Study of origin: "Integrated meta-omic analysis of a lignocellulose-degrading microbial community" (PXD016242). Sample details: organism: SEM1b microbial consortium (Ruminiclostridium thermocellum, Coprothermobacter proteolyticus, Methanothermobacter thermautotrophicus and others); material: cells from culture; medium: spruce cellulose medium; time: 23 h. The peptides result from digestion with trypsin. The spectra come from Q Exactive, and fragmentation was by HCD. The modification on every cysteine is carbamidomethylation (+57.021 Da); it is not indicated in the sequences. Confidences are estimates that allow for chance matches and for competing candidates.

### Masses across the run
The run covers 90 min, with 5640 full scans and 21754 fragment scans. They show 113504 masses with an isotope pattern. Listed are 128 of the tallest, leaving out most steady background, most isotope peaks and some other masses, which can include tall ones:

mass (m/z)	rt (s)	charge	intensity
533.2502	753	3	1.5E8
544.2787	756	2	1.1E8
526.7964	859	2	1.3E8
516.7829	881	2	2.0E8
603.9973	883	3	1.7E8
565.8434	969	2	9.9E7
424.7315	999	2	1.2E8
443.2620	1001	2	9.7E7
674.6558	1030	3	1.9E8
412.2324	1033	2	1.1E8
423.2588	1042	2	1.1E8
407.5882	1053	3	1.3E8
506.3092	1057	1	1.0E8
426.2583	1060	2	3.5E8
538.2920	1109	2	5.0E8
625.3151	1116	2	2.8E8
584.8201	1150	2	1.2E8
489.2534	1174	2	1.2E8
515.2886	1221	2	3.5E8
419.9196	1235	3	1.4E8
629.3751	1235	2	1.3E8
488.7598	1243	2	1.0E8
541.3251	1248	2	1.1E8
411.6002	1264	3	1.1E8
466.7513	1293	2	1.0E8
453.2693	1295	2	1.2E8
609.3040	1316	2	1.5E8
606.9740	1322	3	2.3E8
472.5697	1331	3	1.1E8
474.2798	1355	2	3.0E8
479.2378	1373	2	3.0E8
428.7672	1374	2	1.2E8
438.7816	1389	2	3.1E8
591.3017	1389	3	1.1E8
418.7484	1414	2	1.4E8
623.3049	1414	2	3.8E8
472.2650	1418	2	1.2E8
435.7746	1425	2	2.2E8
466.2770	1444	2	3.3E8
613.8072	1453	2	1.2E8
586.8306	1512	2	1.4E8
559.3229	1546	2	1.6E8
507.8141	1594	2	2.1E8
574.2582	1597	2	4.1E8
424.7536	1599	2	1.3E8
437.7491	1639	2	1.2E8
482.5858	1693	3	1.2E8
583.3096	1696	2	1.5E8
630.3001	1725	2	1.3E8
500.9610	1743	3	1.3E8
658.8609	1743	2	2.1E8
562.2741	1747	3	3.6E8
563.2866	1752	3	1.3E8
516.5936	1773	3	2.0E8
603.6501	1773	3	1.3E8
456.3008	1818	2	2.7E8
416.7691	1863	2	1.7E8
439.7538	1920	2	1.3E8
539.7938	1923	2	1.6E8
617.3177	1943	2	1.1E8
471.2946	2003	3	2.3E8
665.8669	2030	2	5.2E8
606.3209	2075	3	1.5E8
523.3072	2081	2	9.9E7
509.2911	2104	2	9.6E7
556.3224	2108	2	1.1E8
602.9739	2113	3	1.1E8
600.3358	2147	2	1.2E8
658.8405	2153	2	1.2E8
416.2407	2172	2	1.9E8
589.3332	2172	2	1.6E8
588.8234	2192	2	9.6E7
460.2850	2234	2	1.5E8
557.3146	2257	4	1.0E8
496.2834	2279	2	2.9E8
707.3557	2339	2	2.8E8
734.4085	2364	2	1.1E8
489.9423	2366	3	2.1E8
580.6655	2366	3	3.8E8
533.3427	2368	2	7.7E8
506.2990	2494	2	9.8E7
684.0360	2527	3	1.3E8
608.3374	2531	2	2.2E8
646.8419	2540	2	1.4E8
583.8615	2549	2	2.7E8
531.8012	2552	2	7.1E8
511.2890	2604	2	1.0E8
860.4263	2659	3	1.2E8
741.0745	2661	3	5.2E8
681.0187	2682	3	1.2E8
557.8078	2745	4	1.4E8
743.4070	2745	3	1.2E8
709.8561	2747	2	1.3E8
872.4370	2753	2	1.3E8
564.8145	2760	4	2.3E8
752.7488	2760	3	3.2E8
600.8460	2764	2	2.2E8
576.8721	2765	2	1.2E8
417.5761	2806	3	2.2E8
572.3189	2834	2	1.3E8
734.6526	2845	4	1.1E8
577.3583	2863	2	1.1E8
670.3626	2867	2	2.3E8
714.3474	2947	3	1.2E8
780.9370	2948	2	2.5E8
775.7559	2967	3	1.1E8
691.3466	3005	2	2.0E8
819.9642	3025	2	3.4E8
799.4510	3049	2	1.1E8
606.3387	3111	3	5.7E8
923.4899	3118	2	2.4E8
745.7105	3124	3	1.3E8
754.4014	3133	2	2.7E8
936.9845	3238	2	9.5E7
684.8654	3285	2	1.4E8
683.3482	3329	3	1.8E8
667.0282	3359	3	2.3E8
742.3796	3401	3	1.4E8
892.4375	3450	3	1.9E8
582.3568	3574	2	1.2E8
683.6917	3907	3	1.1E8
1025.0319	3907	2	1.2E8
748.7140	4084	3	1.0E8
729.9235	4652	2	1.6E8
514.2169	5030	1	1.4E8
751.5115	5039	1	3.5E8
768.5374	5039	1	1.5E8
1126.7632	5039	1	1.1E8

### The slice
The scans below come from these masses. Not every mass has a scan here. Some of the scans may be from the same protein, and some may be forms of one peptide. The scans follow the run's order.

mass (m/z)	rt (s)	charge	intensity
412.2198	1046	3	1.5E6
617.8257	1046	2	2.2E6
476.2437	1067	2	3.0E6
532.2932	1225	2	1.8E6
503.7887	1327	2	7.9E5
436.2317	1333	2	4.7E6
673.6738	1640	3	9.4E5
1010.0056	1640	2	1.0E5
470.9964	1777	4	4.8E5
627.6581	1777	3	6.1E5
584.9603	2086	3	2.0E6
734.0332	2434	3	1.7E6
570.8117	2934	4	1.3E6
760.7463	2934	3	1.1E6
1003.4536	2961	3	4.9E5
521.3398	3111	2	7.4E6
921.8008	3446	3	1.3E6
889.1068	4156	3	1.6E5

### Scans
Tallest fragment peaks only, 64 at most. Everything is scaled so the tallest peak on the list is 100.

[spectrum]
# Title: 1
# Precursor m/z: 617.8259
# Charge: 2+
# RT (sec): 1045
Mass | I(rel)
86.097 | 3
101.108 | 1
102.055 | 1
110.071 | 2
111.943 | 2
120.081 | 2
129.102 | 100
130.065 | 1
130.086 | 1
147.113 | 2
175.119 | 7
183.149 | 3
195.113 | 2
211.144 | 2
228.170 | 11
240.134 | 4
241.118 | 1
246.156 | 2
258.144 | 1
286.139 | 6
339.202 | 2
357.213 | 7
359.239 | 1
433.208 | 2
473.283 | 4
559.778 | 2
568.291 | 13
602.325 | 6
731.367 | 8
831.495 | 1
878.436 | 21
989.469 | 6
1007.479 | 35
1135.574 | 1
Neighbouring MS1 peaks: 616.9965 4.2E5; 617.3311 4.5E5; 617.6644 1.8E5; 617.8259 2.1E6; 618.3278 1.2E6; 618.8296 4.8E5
Proposed peptide: VKEFEENLAR, probability 99%
Source protein: UDP-4-keto-6-deoxy-N-acetylglucosamine 4-aminotransferase (Cthe_2221, A3DHJ4, Acetivibrio thermocellus)
Fragment matches: 1007.479 -> y8, 878.436 -> y7, 568.291 -> y9(2+), 228.170 -> b2, 731.367 -> y6, 175.119 -> y1, 357.213 -> b3, 602.325 -> y5, 989.469 -> y8-18, 240.134 -> int KE-18, 473.283 -> y4, 86.097 -> immonium L/I, 559.778 -> y9-17(2+), 339.202 -> b3-18, 246.156 -> y2, 211.144 -> b2-17, 120.081 -> immonium F, 102.055 -> immonium E, 101.108 -> immonium K, 1135.574 -> y9, 359.239 -> y3, 258.144 -> int KE

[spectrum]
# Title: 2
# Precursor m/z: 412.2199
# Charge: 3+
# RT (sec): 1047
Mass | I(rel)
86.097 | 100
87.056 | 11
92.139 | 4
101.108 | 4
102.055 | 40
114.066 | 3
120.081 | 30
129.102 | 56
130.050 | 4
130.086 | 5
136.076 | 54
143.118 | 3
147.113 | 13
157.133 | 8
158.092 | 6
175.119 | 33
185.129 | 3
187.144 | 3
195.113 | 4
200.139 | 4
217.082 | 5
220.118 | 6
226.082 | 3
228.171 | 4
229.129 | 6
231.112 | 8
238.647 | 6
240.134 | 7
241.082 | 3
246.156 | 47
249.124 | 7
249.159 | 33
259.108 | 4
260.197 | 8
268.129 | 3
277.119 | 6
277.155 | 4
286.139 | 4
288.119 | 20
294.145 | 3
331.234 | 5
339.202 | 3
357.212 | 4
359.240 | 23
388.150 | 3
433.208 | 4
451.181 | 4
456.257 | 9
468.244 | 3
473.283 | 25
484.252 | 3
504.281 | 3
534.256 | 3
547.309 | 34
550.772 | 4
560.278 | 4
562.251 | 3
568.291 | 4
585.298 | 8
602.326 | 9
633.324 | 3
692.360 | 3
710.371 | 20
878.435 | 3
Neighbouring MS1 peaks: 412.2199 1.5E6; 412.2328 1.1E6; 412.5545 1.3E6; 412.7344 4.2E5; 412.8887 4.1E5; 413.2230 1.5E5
Same neutral mass as scan 1, in a different charge state and at about the same time. The peaks in common include that scan's b3, y1, y2, y3, y4, y5, y7 and y9(2+).
Proposed peptide: VKEFEENLAR, probability 99%
Source protein: UDP-4-keto-6-deoxy-N-acetylglucosamine 4-aminotransferase (Cthe_2221, A3DHJ4, Acetivibrio thermocellus)
Fragment matches: 86.097 -> immonium L/I, 246.156 -> y2, 102.055 -> immonium E, 175.119 -> y1, 120.081 -> immonium F, 473.283 -> y4, 359.240 -> y3, 87.056 -> immonium N, 456.257 -> y4-17, 602.326 -> y5, 585.298 -> y5-17, 157.133 -> int LA-28, 249.124 -> int EF-28, 229.129 -> y2-17, 277.119 -> int EF, 158.092 -> y1-17, 228.171 -> b2, 259.108 -> int EF-18, 568.291 -> y9(2+), 101.108 -> immonium K, 357.212 -> b3, 185.129 -> int LA, 633.324 -> b5, 878.435 -> y7, 504.281 -> b4, 534.256 -> int KEFE, 339.202 -> b3-18

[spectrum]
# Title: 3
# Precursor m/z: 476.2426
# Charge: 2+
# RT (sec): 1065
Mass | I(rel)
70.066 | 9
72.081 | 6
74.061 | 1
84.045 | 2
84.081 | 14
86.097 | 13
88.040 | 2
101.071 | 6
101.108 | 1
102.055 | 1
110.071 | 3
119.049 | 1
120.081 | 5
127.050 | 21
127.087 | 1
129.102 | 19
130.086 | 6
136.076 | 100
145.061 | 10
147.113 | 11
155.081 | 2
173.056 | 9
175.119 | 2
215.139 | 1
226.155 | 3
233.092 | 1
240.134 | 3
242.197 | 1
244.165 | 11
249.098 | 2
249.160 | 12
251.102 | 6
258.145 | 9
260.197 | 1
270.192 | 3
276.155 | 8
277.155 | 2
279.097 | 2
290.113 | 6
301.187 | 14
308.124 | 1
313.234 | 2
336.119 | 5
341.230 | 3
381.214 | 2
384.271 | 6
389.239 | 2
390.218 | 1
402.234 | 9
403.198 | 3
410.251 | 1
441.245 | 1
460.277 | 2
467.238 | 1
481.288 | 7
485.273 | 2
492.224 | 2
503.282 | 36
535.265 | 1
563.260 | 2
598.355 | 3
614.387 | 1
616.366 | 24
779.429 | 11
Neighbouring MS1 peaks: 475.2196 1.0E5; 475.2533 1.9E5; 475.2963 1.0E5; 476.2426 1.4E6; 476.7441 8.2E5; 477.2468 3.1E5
Proposed peptide: GDYLTTGPK, probability 99%
Source protein: UDP-4-keto-6-deoxy-N-acetylglucosamine 4-aminotransferase (Cthe_2221, A3DHJ4, Acetivibrio thermocellus)
Fragment matches: 136.076 -> immonium Y, 503.282 -> y5, 616.366 -> y6, 129.102 -> y1-18, 84.081 -> immonium K-17, 301.187 -> y3, 86.097 -> immonium L/I, 249.160 -> int YL-28, 147.113 -> y1, 244.165 -> y2, 779.429 -> y7, 145.061 -> a2, 173.056 -> b2, 402.234 -> y4, 70.066 -> immonium P, 130.086 -> y1-17, 251.102 -> int DY-28, 336.119 -> b3, 226.155 -> y2-18, 598.355 -> y6-18, 277.155 -> int YL, 88.040 -> immonium D, 279.097 -> int DY, 485.273 -> y5-18, 381.214 -> y7-18(2+), 155.081 -> int GP, 101.108 -> immonium K, 74.061 -> immonium T, 308.124 -> a3, 127.087 -> int GP-28, 467.238 -> p-18(2+), 390.218 -> y7(2+), 215.139 -> int LT

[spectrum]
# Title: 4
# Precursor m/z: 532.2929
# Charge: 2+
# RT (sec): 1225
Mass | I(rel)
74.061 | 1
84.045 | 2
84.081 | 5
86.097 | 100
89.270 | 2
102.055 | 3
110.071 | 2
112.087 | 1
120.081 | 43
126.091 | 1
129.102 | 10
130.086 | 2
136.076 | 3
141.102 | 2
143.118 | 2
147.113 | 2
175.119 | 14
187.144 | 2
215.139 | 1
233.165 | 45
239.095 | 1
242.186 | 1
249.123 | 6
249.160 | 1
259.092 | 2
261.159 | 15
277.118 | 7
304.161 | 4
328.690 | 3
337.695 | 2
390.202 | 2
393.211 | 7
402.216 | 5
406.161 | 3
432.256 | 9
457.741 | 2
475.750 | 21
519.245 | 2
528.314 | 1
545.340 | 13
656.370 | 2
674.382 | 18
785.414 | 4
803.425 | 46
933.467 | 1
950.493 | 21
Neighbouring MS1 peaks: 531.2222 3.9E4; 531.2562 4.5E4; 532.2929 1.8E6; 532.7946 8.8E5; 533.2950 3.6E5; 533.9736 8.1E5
Proposed peptide: IFEELKER, probability 99%
Source protein: UDP-4-keto-6-deoxy-N-acetylglucosamine 4-aminotransferase (Cthe_2221, A3DHJ4, Acetivibrio thermocellus)
Fragment matches: 86.097 -> immonium L/I, 803.425 -> y6, 233.165 -> a2, 120.081 -> immonium F, 950.493 -> y7, 475.750 -> y7(2+), 674.382 -> y5, 261.159 -> b2, 175.119 -> y1, 545.340 -> y4, 432.256 -> y3, 277.118 -> int FE, 393.211 -> y6-18(2+), 249.123 -> int FE-28, 84.081 -> immonium K-17, 402.216 -> y6(2+), 304.161 -> y2, 785.414 -> y6-18, 102.055 -> immonium E, 328.690 -> y5-18(2+), 406.161 -> int FEE, 259.092 -> int EE, 656.370 -> y5-18, 390.202 -> b3, 84.045 -> immonium E-18, 337.695 -> y5(2+), 519.245 -> b4, 112.087 -> immonium R-17, 933.467 -> y7-17, 528.314 -> y4-17, 242.186 -> int LK

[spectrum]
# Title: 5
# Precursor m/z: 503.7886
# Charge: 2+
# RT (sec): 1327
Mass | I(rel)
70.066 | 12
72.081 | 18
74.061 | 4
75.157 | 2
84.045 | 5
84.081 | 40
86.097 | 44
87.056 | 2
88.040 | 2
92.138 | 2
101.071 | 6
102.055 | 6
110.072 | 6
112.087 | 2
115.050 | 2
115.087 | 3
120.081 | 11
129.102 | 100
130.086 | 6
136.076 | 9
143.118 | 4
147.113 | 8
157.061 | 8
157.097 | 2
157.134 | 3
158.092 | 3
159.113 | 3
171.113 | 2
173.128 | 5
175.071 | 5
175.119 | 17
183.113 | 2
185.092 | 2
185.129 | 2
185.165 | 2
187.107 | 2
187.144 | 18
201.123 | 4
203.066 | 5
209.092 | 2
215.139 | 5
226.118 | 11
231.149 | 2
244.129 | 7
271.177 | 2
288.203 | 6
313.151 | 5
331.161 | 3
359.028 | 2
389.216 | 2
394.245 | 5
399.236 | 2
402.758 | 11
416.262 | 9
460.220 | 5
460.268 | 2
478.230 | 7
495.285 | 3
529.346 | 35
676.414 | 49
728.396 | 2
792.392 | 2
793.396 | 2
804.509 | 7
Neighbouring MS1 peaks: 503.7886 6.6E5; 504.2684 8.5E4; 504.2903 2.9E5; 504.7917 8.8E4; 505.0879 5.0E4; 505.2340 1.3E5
Proposed peptide: SDKFLQLR, probability 99%
Source protein: UDP-4-keto-6-deoxy-N-acetylglucosamine 4-aminotransferase (Cthe_2221, A3DHJ4, Acetivibrio thermocellus)
Fragment matches: 676.414 -> y5, 86.097 -> immonium L/I, 84.081 -> immonium K-17, 529.346 -> y4, 175.119 -> y1, 120.081 -> immonium F, 402.758 -> y6(2+), 416.262 -> y3, 804.509 -> y6, 478.230 -> b4, 244.129 -> int DK, 288.203 -> y2, 101.071 -> immonium Q, 175.071 -> a2, 313.151 -> b3-18, 84.045 -> immonium Q-17, 203.066 -> b2, 460.220 -> b4-18, 394.245 -> y6-17(2+), 331.161 -> b3, 158.092 -> y1-17, 389.216 -> int FLQ, 460.268 -> y7(2+), 88.040 -> immonium D, 271.177 -> y2-17, 399.236 -> y3-17, 112.087 -> immonium R-17

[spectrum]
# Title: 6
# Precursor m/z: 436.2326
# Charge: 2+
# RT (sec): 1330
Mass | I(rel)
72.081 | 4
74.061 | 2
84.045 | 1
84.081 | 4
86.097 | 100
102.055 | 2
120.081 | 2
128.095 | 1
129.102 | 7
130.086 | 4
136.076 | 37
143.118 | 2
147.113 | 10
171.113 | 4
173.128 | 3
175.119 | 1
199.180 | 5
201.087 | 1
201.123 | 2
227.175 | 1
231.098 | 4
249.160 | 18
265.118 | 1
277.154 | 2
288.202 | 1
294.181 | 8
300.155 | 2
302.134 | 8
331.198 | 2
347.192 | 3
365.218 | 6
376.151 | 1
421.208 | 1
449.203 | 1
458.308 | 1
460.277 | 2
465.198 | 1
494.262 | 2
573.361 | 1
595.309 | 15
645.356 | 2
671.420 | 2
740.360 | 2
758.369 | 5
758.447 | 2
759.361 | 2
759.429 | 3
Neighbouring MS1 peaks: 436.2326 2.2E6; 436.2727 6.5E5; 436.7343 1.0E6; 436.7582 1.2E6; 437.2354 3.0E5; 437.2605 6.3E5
Proposed peptide: LYTEAFK, probability 99%
Source protein: UDP-4-keto-6-deoxy-N-acetylglucosamine 4-aminotransferase (Cthe_2221, A3DHJ4, Acetivibrio thermocellus)
Fragment matches: 86.097 -> immonium L/I, 136.076 -> immonium Y, 249.160 -> a2, 595.309 -> y5, 147.113 -> y1, 302.134 -> int TEA, 294.181 -> y2, 129.102 -> y1-18, 365.218 -> y3, 758.369 -> y6, 84.081 -> immonium K-17, 231.098 -> int TE, 130.086 -> y1-17, 120.081 -> immonium F, 740.360 -> y6-18, 277.154 -> b2, 102.055 -> immonium E, 494.262 -> y4, 74.061 -> immonium T, 449.203 -> int TEAF, 465.198 -> int YTEA, 84.045 -> immonium E-18, 201.087 -> int EA, 265.118 -> int YT
Another precursor seems to contribute: LGEIIAEK, 2+, precursor 436.76. Ions: 171.113 -> b2, 300.155 -> b3, 347.192 -> y3, 460.277 -> y4, 573.361 -> y5, 759.429 -> y7

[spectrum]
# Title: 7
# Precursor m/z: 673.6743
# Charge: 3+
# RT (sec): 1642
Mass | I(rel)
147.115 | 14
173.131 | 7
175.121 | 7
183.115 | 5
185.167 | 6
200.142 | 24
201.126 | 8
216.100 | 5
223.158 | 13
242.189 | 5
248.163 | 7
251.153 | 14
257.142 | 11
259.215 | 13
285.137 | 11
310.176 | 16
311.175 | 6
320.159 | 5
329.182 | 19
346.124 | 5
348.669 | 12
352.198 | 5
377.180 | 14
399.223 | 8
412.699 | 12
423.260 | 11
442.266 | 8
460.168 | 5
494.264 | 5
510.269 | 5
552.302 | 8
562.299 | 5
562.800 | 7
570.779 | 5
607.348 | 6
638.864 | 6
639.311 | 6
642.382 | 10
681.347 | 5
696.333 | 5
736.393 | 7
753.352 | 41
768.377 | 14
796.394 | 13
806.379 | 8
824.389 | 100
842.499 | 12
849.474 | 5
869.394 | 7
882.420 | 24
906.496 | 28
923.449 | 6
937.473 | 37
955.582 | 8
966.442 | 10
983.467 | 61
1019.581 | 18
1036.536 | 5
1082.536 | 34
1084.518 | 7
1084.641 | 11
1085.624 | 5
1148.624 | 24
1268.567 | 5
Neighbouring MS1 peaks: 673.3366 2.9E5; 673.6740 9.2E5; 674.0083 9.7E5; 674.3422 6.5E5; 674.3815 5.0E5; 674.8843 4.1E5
Proposed peptide: HITTGEGGAIVTNSEELYK, probability 99%
Source protein: UDP-4-keto-6-deoxy-N-acetylglucosamine 4-aminotransferase (Cthe_2221, A3DHJ4, Acetivibrio thermocellus)
Fragment matches: 824.389 -> b9, 983.467 -> y8, 753.352 -> b8, 937.473 -> b10, 1082.536 -> y9, 882.420 -> y7, 310.176 -> y2, 251.153 -> b2, 377.180 -> b8(2+), 768.377 -> y6, 147.115 -> y1, 223.158 -> a2, 796.394 -> a9, 348.669 -> b7(2+), 412.699 -> b9(2+), 423.260 -> y3, 966.442 -> y8-17, 806.379 -> b9-18, 552.302 -> y4, 639.311 -> b6, 346.124 -> int SEE, 510.269 -> b5, 1036.536 -> b11, 460.168 -> int NSEE, 681.347 -> y5, 320.159 -> b6(2+), 352.198 -> b3, 696.333 -> b7

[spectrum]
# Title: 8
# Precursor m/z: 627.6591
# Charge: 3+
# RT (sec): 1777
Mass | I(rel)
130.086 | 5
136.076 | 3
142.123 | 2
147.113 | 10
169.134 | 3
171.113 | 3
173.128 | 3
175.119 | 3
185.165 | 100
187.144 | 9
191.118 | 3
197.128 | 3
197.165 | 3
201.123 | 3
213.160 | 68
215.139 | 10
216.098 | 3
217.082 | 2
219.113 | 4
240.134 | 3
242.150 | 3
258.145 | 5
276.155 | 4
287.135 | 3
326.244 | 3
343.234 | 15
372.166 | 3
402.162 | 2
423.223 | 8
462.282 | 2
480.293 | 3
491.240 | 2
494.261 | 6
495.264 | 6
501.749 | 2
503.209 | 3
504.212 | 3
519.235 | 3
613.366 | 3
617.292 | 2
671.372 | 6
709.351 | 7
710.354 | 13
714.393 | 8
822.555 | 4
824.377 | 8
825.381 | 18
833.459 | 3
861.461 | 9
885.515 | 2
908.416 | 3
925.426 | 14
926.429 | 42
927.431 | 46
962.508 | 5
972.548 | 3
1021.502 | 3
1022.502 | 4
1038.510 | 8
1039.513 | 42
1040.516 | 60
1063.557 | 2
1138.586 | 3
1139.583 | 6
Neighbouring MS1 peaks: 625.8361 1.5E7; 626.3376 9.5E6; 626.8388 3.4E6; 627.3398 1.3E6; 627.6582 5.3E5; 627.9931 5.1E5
Proposed peptide: KIGSLGDM[Oxidation]TTFSFHPVK, probability 90%
Source protein: UDP-4-keto-6-deoxy-N-acetylglucosamine 4-aminotransferase (Cthe_2221, A3DHJ4, Acetivibrio thermocellus)
Fragment matches: 343.234 -> y3, 147.113 -> y1, 861.461 -> y7, 714.393 -> y6, 671.372 -> b7, 130.086 -> y1-17, 962.508 -> y8, 480.293 -> y4, 462.282 -> y4-18, 501.749 -> b10-18(2+), 1063.557 -> y9

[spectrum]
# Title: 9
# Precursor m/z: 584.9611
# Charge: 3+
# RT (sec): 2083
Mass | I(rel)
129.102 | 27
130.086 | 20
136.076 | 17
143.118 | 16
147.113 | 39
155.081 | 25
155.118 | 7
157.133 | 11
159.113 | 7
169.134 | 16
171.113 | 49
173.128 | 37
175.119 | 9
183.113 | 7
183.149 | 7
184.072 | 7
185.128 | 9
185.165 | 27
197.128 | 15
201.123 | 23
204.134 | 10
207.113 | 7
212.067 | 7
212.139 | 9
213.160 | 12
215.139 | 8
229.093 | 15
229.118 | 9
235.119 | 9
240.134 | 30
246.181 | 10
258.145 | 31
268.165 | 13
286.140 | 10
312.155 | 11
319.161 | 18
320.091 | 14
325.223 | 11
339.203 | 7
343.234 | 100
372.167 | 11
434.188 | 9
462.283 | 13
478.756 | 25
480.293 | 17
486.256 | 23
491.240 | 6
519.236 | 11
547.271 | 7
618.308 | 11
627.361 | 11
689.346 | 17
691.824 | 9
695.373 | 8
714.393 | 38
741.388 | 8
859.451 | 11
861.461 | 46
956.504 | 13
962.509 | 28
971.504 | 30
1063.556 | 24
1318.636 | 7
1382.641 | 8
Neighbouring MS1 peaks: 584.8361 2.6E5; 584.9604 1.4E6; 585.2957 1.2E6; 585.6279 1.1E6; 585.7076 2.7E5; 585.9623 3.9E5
Compared with scan 8, the neutral mass is about 128.09 Da lighter. Shared peaks include that scan's y1, y3, y4, y6, y7, y8 and y9.
Proposed peptide: IGSLGDM[Oxidation]TTFSFHPVK, probability 99%
Source protein: UDP-4-keto-6-deoxy-N-acetylglucosamine 4-aminotransferase (Cthe_2221, A3DHJ4, Acetivibrio thermocellus)
Fragment matches: 343.234 -> y3, 171.113 -> b2, 861.461 -> y7, 147.113 -> y1, 714.393 -> y6, 173.128 -> int SL-28, 258.145 -> b3, 240.134 -> b3-18, 962.509 -> y8, 129.102 -> y1-18, 1063.556 -> y9, 201.123 -> int SL, 130.086 -> y1-17, 480.293 -> y4, 169.134 -> int PV-28, 143.118 -> a2, 197.128 -> int PV, 320.091 -> int GDM[Oxidation], 462.283 -> y4-18, 519.236 -> int FSFH, 325.223 -> y3-18, 627.361 -> y5, 372.167 -> int SFH, 246.181 -> y2, 286.140 -> int LGD, 691.824 -> y12(2+), 235.119 -> int HP, 1382.641 -> y12, 1318.636 -> y12-64, 183.113 -> int SL-18

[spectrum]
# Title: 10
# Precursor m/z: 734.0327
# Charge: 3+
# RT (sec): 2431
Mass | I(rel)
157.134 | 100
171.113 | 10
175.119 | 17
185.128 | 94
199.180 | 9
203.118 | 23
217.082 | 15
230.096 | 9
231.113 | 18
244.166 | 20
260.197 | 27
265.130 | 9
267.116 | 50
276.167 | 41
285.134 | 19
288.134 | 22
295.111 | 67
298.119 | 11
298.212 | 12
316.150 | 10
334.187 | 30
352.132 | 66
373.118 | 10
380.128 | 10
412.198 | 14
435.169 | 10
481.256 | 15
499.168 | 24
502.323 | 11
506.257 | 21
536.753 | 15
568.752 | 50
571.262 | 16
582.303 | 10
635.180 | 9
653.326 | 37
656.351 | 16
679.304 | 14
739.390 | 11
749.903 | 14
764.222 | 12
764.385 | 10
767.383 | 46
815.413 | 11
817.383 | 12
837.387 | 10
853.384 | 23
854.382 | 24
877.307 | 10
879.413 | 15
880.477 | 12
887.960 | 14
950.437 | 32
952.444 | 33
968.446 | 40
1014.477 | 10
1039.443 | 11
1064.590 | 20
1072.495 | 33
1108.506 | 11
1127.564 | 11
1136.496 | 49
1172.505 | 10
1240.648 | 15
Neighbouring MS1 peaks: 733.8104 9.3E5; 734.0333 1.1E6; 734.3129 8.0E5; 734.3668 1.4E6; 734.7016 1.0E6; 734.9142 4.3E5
Proposed peptide: AIIPVHFTGQPCDM[Oxidation]DEILK, probability 90%
Source protein: UDP-4-keto-6-deoxy-N-acetylglucosamine 4-aminotransferase (Cthe_2221, A3DHJ4, Acetivibrio thermocellus)
Fragment matches: 157.134 -> a2, 185.128 -> b2, 568.752 -> y9(2+), 1136.496 -> y9, 1072.495 -> y9-64, 334.187 -> int PVH, 260.197 -> y2, 1064.590 -> b10, 536.753 -> y9-64(2+), 481.256 -> int PVHF, 879.413 -> y7, 764.222 -> int PCDM[Oxidation]DE, 298.212 -> b3, 502.323 -> y4, 1039.443 -> y8, 815.413 -> y7-64, 582.303 -> int PVHFT, 373.118 -> int PCD, 764.385 -> y6, 635.180 -> int PCDM[Oxidation]D

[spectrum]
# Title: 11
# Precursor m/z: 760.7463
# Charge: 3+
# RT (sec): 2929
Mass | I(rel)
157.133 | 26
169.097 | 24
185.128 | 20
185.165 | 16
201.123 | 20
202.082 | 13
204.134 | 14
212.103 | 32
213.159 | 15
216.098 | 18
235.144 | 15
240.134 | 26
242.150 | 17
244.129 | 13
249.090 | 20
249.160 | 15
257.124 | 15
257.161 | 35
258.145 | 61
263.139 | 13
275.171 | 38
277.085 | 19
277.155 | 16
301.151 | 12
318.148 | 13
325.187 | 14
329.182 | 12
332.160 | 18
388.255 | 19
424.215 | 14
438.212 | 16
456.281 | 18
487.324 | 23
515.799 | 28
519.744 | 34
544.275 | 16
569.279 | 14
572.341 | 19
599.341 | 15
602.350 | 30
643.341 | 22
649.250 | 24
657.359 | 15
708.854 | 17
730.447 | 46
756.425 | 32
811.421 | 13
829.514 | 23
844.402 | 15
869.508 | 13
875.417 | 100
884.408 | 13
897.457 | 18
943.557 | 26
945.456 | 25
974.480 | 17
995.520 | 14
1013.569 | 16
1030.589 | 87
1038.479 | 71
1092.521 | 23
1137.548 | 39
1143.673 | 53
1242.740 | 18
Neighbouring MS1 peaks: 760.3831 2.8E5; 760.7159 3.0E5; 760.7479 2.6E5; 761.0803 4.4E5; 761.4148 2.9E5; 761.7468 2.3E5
Proposed peptide: M[Oxidation]EKEDILYVISNVKDVIQK, probability 99%
Source protein: UDP-4-keto-6-deoxy-N-acetylglucosamine 4-aminotransferase (Cthe_2221, A3DHJ4, Acetivibrio thermocellus)
Fragment matches: 875.417 -> b7, 1030.589 -> y9, 1038.479 -> b8, 258.145 -> y2-17, 1143.673 -> y10, 730.447 -> y6, 1137.548 -> b9, 275.171 -> y2, 257.161 -> y2-18, 519.744 -> b8(2+), 602.350 -> y5, 515.799 -> y9(2+), 943.557 -> y8, 649.250 -> b5, 487.324 -> y4, 829.514 -> y7, 201.123 -> int IS, 249.090 -> a2, 388.255 -> y3, 572.341 -> y10(2+), 277.085 -> b2, 1242.740 -> y11, 897.457 -> b15(2+), 456.281 -> int KDVI, 242.150 -> int IQ, 974.480 -> b8-64, 185.165 -> int VI-28, 1013.569 -> y9-17, 277.155 -> int LY, 438.212 -> b7(2+), 213.159 -> int VI, 249.160 -> int LY-28, 235.144 -> int YV-28, 569.279 -> b9(2+), 263.139 -> int YV, 811.421 -> b7-64, 244.129 -> int KD, 202.082 -> int SN, 301.151 -> int SNV

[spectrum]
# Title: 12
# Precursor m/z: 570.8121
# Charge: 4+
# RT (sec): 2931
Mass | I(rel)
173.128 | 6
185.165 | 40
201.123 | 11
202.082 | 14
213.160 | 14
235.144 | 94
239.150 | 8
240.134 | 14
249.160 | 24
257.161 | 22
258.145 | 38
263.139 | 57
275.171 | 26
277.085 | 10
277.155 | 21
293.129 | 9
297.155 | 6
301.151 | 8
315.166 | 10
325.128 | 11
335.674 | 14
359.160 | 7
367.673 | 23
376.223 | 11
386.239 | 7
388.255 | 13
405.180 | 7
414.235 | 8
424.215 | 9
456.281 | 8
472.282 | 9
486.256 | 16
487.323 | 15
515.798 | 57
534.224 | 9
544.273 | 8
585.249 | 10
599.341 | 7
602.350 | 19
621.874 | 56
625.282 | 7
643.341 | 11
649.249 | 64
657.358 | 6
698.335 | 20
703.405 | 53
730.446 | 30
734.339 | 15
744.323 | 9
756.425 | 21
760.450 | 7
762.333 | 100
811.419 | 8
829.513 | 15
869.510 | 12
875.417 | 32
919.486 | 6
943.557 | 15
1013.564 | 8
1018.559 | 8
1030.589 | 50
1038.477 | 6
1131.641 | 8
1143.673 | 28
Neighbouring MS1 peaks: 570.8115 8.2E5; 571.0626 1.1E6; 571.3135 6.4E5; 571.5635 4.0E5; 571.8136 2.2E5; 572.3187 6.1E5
The same neutral mass as scan 11, in a different charge state and at about the same time. The peaks in common include scan 11's y4, y5, y6, y7, y8, y9, y9(2+) and y10.
Proposed peptide: M[Oxidation]EKEDILYVISNVKDVIQK, probability 99%
Source protein: UDP-4-keto-6-deoxy-N-acetylglucosamine 4-aminotransferase (Cthe_2221, A3DHJ4, Acetivibrio thermocellus)
Fragment matches: 762.333 -> b6, 235.144 -> int YV-28, 649.249 -> b5, 515.798 -> y9(2+), 263.139 -> int YV, 621.874 -> y11(2+), 703.405 -> y12(2+), 1030.589 -> y9, 185.165 -> int VI-28, 258.145 -> y2-17, 875.417 -> b7, 730.446 -> y6, 1143.673 -> y10, 275.171 -> y2, 249.160 -> int LY-28, 257.161 -> y2-18, 277.155 -> int LY, 698.335 -> b6-64, 602.350 -> y5, 486.256 -> int KEDI, 829.513 -> y7, 734.339 -> a6, 487.323 -> y4, 943.557 -> y8, 202.082 -> int SN, 213.160 -> int VI, 388.255 -> y3, 325.128 -> b5(2+), 376.223 -> int LYV, 201.123 -> int IS, 315.166 -> int ISN, 277.085 -> b2, 585.249 -> b5-64, 534.224 -> b4, 744.323 -> b6-18, 472.282 -> y8(2+), 1013.564 -> y9-17, 456.281 -> int KDVI, 301.151 -> int SNV, 414.235 -> int VISN, 811.419 -> b7-64, 405.180 -> b3, 173.128 -> int IS-28, 1038.477 -> b8, 297.155 -> int ISN-18

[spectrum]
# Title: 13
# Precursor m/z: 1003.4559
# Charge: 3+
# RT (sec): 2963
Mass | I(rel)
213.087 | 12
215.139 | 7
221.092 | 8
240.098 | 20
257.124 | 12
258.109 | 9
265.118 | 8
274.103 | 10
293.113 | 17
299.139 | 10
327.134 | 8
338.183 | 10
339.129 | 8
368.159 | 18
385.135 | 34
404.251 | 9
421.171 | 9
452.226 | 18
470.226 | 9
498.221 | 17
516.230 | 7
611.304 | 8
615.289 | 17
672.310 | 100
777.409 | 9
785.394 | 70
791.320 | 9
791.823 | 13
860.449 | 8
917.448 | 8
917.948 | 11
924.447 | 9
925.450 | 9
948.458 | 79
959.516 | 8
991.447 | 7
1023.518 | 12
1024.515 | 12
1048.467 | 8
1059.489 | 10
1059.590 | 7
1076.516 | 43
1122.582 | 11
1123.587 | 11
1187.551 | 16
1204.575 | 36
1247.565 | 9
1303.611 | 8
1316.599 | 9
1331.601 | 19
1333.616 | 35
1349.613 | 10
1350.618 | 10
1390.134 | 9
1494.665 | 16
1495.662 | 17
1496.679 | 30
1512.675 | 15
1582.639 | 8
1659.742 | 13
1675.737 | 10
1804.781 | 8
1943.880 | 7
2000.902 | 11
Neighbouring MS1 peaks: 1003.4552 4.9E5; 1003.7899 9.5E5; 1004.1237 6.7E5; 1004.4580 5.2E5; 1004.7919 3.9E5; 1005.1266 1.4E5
Proposed peptide: ETGDLLENHGPWYYEQQYLGYNYR, probability 99%
Source protein: UDP-4-keto-6-deoxy-N-acetylglucosamine 4-aminotransferase (Cthe_2221, A3DHJ4, Acetivibrio thermocellus)
Fragment matches: 672.310 -> y5, 948.458 -> y7, 785.394 -> y6, 1076.516 -> y8, 1204.575 -> y9, 1333.616 -> y10, 385.135 -> b4-18, 1496.679 -> y11, 240.098 -> int EQ-18, 1331.601 -> b12-18, 452.226 -> y3, 293.113 -> int YE, 498.221 -> b5-18, 615.289 -> y4, 1495.662 -> b13-17, 1494.665 -> b13-18, 1187.551 -> y9-17, 1512.675 -> b13, 1659.742 -> y12, 213.087 -> b2-18, 257.124 -> int QQ, 299.139 -> int YY-28, 1675.737 -> b14, 1350.618 -> b12 iso1, 1059.489 -> y8-17, 1349.613 -> b12, 338.183 -> y2, 274.103 -> int TGD, 421.171 -> int YEQ, 1316.599 -> y10-17, 258.109 -> int EQ, 1048.467 -> b10-18, 327.134 -> int YY, 221.092 -> int GY, 265.118 -> int YE-28, 1303.611 -> y20(2+), 1804.781 -> b15, 611.304 -> b6-18, 516.230 -> b5, 991.447 -> b9-18

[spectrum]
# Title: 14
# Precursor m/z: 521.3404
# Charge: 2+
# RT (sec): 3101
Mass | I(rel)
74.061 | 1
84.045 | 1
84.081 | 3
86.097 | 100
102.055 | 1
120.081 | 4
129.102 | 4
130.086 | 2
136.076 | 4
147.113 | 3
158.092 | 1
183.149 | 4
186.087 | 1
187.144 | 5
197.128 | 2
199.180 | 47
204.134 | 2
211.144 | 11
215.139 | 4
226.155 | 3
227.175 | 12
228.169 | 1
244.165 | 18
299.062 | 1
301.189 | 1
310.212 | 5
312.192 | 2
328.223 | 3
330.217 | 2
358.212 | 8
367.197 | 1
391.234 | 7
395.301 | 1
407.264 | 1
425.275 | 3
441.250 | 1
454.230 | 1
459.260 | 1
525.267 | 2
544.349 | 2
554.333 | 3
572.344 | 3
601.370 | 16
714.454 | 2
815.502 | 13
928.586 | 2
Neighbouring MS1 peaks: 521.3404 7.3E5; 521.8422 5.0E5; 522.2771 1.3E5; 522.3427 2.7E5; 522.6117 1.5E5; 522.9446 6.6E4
Proposed peptide: IITLPLFPK, probability 99%
Source protein: UDP-4-keto-6-deoxy-N-acetylglucosamine 4-aminotransferase (Cthe_2221, A3DHJ4, Acetivibrio thermocellus)
Fragment matches: 86.097 -> immonium L/I, 199.180 -> a2, 244.165 -> y2, 601.370 -> y5, 815.502 -> y7, 227.175 -> b2, 211.144 -> int LP, 358.212 -> int PLF, 391.234 -> y3, 187.144 -> int IT-28, 310.212 -> b3-18, 215.139 -> int IT, 120.081 -> immonium F, 129.102 -> y1-18, 183.149 -> int LP-28, 328.223 -> b3, 147.113 -> y1, 425.275 -> int ITLP, 226.155 -> y2-18, 84.081 -> immonium K-17, 312.192 -> int TLP, 714.454 -> y6, 928.586 -> y8, 197.128 -> int IT-18, 130.086 -> y1-17, 301.189 -> y5(2+), 74.061 -> immonium T

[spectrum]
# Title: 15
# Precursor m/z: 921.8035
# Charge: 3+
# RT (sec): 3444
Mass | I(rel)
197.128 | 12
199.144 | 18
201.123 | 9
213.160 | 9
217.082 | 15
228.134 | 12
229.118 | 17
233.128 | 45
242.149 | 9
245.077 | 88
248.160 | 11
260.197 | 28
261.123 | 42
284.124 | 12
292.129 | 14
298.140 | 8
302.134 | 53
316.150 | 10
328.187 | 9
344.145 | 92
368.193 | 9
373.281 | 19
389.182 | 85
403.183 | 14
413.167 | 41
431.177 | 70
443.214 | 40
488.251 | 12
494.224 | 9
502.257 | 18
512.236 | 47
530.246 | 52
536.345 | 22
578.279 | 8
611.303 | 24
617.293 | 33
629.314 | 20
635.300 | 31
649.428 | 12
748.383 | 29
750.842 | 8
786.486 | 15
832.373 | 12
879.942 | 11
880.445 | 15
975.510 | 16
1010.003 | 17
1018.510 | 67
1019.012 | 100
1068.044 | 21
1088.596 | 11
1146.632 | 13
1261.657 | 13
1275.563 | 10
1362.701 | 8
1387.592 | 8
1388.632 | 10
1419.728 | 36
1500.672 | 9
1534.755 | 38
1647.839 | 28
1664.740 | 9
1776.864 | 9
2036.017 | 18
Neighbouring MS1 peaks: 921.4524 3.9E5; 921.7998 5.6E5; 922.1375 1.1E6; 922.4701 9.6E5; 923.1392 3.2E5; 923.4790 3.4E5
Proposed peptide: SVDEVVVPYQLDGTDSSWHLYILK, probability 99%
Source protein: UDP-4-keto-6-deoxy-N-acetylglucosamine 4-aminotransferase (Cthe_2221, A3DHJ4, Acetivibrio thermocellus)
Fragment matches: 1019.012 -> y17(2+) iso1, 344.145 -> int VDE, 245.077 -> int DE, 389.182 -> int PYQ, 431.177 -> b4, 1018.510 -> y17(2+), 302.134 -> b3, 530.246 -> b5, 512.236 -> b5-18, 233.128 -> int PY-28, 261.123 -> int PY, 413.167 -> b4-18, 443.214 -> int VDEV, 1534.755 -> y13, 1419.728 -> y12, 617.293 -> int PYQLD, 1647.839 -> y14, 260.197 -> y2, 611.303 -> b6-18, 536.345 -> y4, 1068.044 -> y18(2+), 629.314 -> b6, 373.281 -> y3, 199.144 -> int VV, 2036.017 -> y17, 1010.003 -> y17-17(2+), 229.118 -> int EV, 217.082 -> int TD, 786.486 -> y6, 880.445 -> y15-17(2+) iso1, 403.183 -> a4, 292.129 -> int YQ, 1261.657 -> y10, 1146.632 -> y9, 197.128 -> int VP, 284.124 -> b3-18, 488.251 -> int VPYQ, 649.428 -> y5, 879.942 -> y15-17(2+), 328.187 -> int EVV, 242.149 -> int QL, 201.123 -> int EV-28, 1362.701 -> y11

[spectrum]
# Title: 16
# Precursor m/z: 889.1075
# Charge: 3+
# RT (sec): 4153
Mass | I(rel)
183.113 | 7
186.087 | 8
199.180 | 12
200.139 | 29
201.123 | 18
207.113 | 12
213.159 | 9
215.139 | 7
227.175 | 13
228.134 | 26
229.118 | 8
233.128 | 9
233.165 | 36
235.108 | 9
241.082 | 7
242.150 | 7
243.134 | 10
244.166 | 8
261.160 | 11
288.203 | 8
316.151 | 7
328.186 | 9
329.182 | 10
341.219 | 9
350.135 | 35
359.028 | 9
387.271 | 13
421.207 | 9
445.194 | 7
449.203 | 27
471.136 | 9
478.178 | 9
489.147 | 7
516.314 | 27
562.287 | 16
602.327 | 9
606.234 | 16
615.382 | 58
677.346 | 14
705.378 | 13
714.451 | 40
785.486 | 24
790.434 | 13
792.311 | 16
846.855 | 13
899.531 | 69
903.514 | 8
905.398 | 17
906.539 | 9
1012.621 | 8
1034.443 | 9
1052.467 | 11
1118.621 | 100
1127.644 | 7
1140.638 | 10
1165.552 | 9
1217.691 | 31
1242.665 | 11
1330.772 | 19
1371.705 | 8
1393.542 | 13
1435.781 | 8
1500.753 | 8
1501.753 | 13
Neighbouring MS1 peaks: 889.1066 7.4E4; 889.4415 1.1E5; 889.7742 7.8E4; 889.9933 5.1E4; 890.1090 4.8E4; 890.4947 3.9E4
Proposed peptide: FIPYGCQWIEEDDINAVVEVLR, probability 99%
Source protein: UDP-4-keto-6-deoxy-N-acetylglucosamine 4-aminotransferase (Cthe_2221, A3DHJ4, Acetivibrio thermocellus)
Fragment matches: 899.531 -> y8, 615.382 -> y5, 714.451 -> y6, 233.165 -> a2, 516.314 -> y4, 785.486 -> y7, 792.311 -> int PYGCQW, 606.234 -> int PYGCQ, 1501.753 -> y13 iso1, 387.271 -> y3, 261.160 -> b2, 1052.467 -> b8, 1242.665 -> y11, 328.186 -> int VVE, 1165.552 -> b9, 478.178 -> int PYGC, 288.203 -> y2, 1012.621 -> y9, 1500.753 -> y13, 1371.705 -> y12, 489.147 -> int EEDD, 1127.644 -> y10

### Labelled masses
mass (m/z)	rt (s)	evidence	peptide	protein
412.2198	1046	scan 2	VKEFEENLAR	UDP-4-keto-6-deoxy-N-acetylglucosamine 4-aminotransferase (A3DHJ4)
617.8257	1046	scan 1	VKEFEENLAR	UDP-4-keto-6-deoxy-N-acetylglucosamine 4-aminotransferase (A3DHJ4)
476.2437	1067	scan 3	GDYLTTGPK	UDP-4-keto-6-deoxy-N-acetylglucosamine 4-aminotransferase (A3DHJ4)
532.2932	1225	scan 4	IFEELKER	UDP-4-keto-6-deoxy-N-acetylglucosamine 4-aminotransferase (A3DHJ4)
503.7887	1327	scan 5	SDKFLQLR	UDP-4-keto-6-deoxy-N-acetylglucosamine 4-aminotransferase (A3DHJ4)
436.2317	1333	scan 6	LYTEAFK	UDP-4-keto-6-deoxy-N-acetylglucosamine 4-aminotransferase (A3DHJ4)
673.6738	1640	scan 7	HITTGEGGAIVTNSEELYK	UDP-4-keto-6-deoxy-N-acetylglucosamine 4-aminotransferase (A3DHJ4)
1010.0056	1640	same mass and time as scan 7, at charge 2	HITTGEGGAIVTNSEELYK	UDP-4-keto-6-deoxy-N-acetylglucosamine 4-aminotransferase (A3DHJ4)
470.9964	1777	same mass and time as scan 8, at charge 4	KIGSLGDM[Oxidation]TTFSFHPVK	UDP-4-keto-6-deoxy-N-acetylglucosamine 4-aminotransferase (A3DHJ4)
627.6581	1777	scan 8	KIGSLGDM[Oxidation]TTFSFHPVK	UDP-4-keto-6-deoxy-N-acetylglucosamine 4-aminotransferase (A3DHJ4)
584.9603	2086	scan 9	IGSLGDM[Oxidation]TTFSFHPVK	UDP-4-keto-6-deoxy-N-acetylglucosamine 4-aminotransferase (A3DHJ4)
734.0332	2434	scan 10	AIIPVHFTGQPCDM[Oxidation]DEILK	UDP-4-keto-6-deoxy-N-acetylglucosamine 4-aminotransferase (A3DHJ4)
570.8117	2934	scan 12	M[Oxidation]EKEDILYVISNVKDVIQK	UDP-4-keto-6-deoxy-N-acetylglucosamine 4-aminotransferase (A3DHJ4)
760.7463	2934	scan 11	M[Oxidation]EKEDILYVISNVKDVIQK	UDP-4-keto-6-deoxy-N-acetylglucosamine 4-aminotransferase (A3DHJ4)
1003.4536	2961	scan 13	ETGDLLENHGPWYYEQQYLGYNYR	UDP-4-keto-6-deoxy-N-acetylglucosamine 4-aminotransferase (A3DHJ4)
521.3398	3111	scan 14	IITLPLFPK	UDP-4-keto-6-deoxy-N-acetylglucosamine 4-aminotransferase (A3DHJ4)
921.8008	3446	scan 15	SVDEVVVPYQLDGTDSSWHLYILK	UDP-4-keto-6-deoxy-N-acetylglucosamine 4-aminotransferase (A3DHJ4)
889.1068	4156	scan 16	FIPYGCQWIEEDDINAVVEVLR	UDP-4-keto-6-deoxy-N-acetylglucosamine 4-aminotransferase (A3DHJ4)

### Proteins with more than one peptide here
- Scans 1, 2, 3, 4, 5, 6, 7, 8, 9, 10, 11, 12, 13, 14, 15 and 16: 14 peptides of UDP-4-keto-6-deoxy-N-acetylglucosamine 4-aminotransferase (Cthe_2221, A3DHJ4, Acetivibrio thermocellus). These scans cover residues 9-49, 129-147, 172-207, 220-243, 259-266, 272-302, 315-322 and 359-386 of its 389 residues.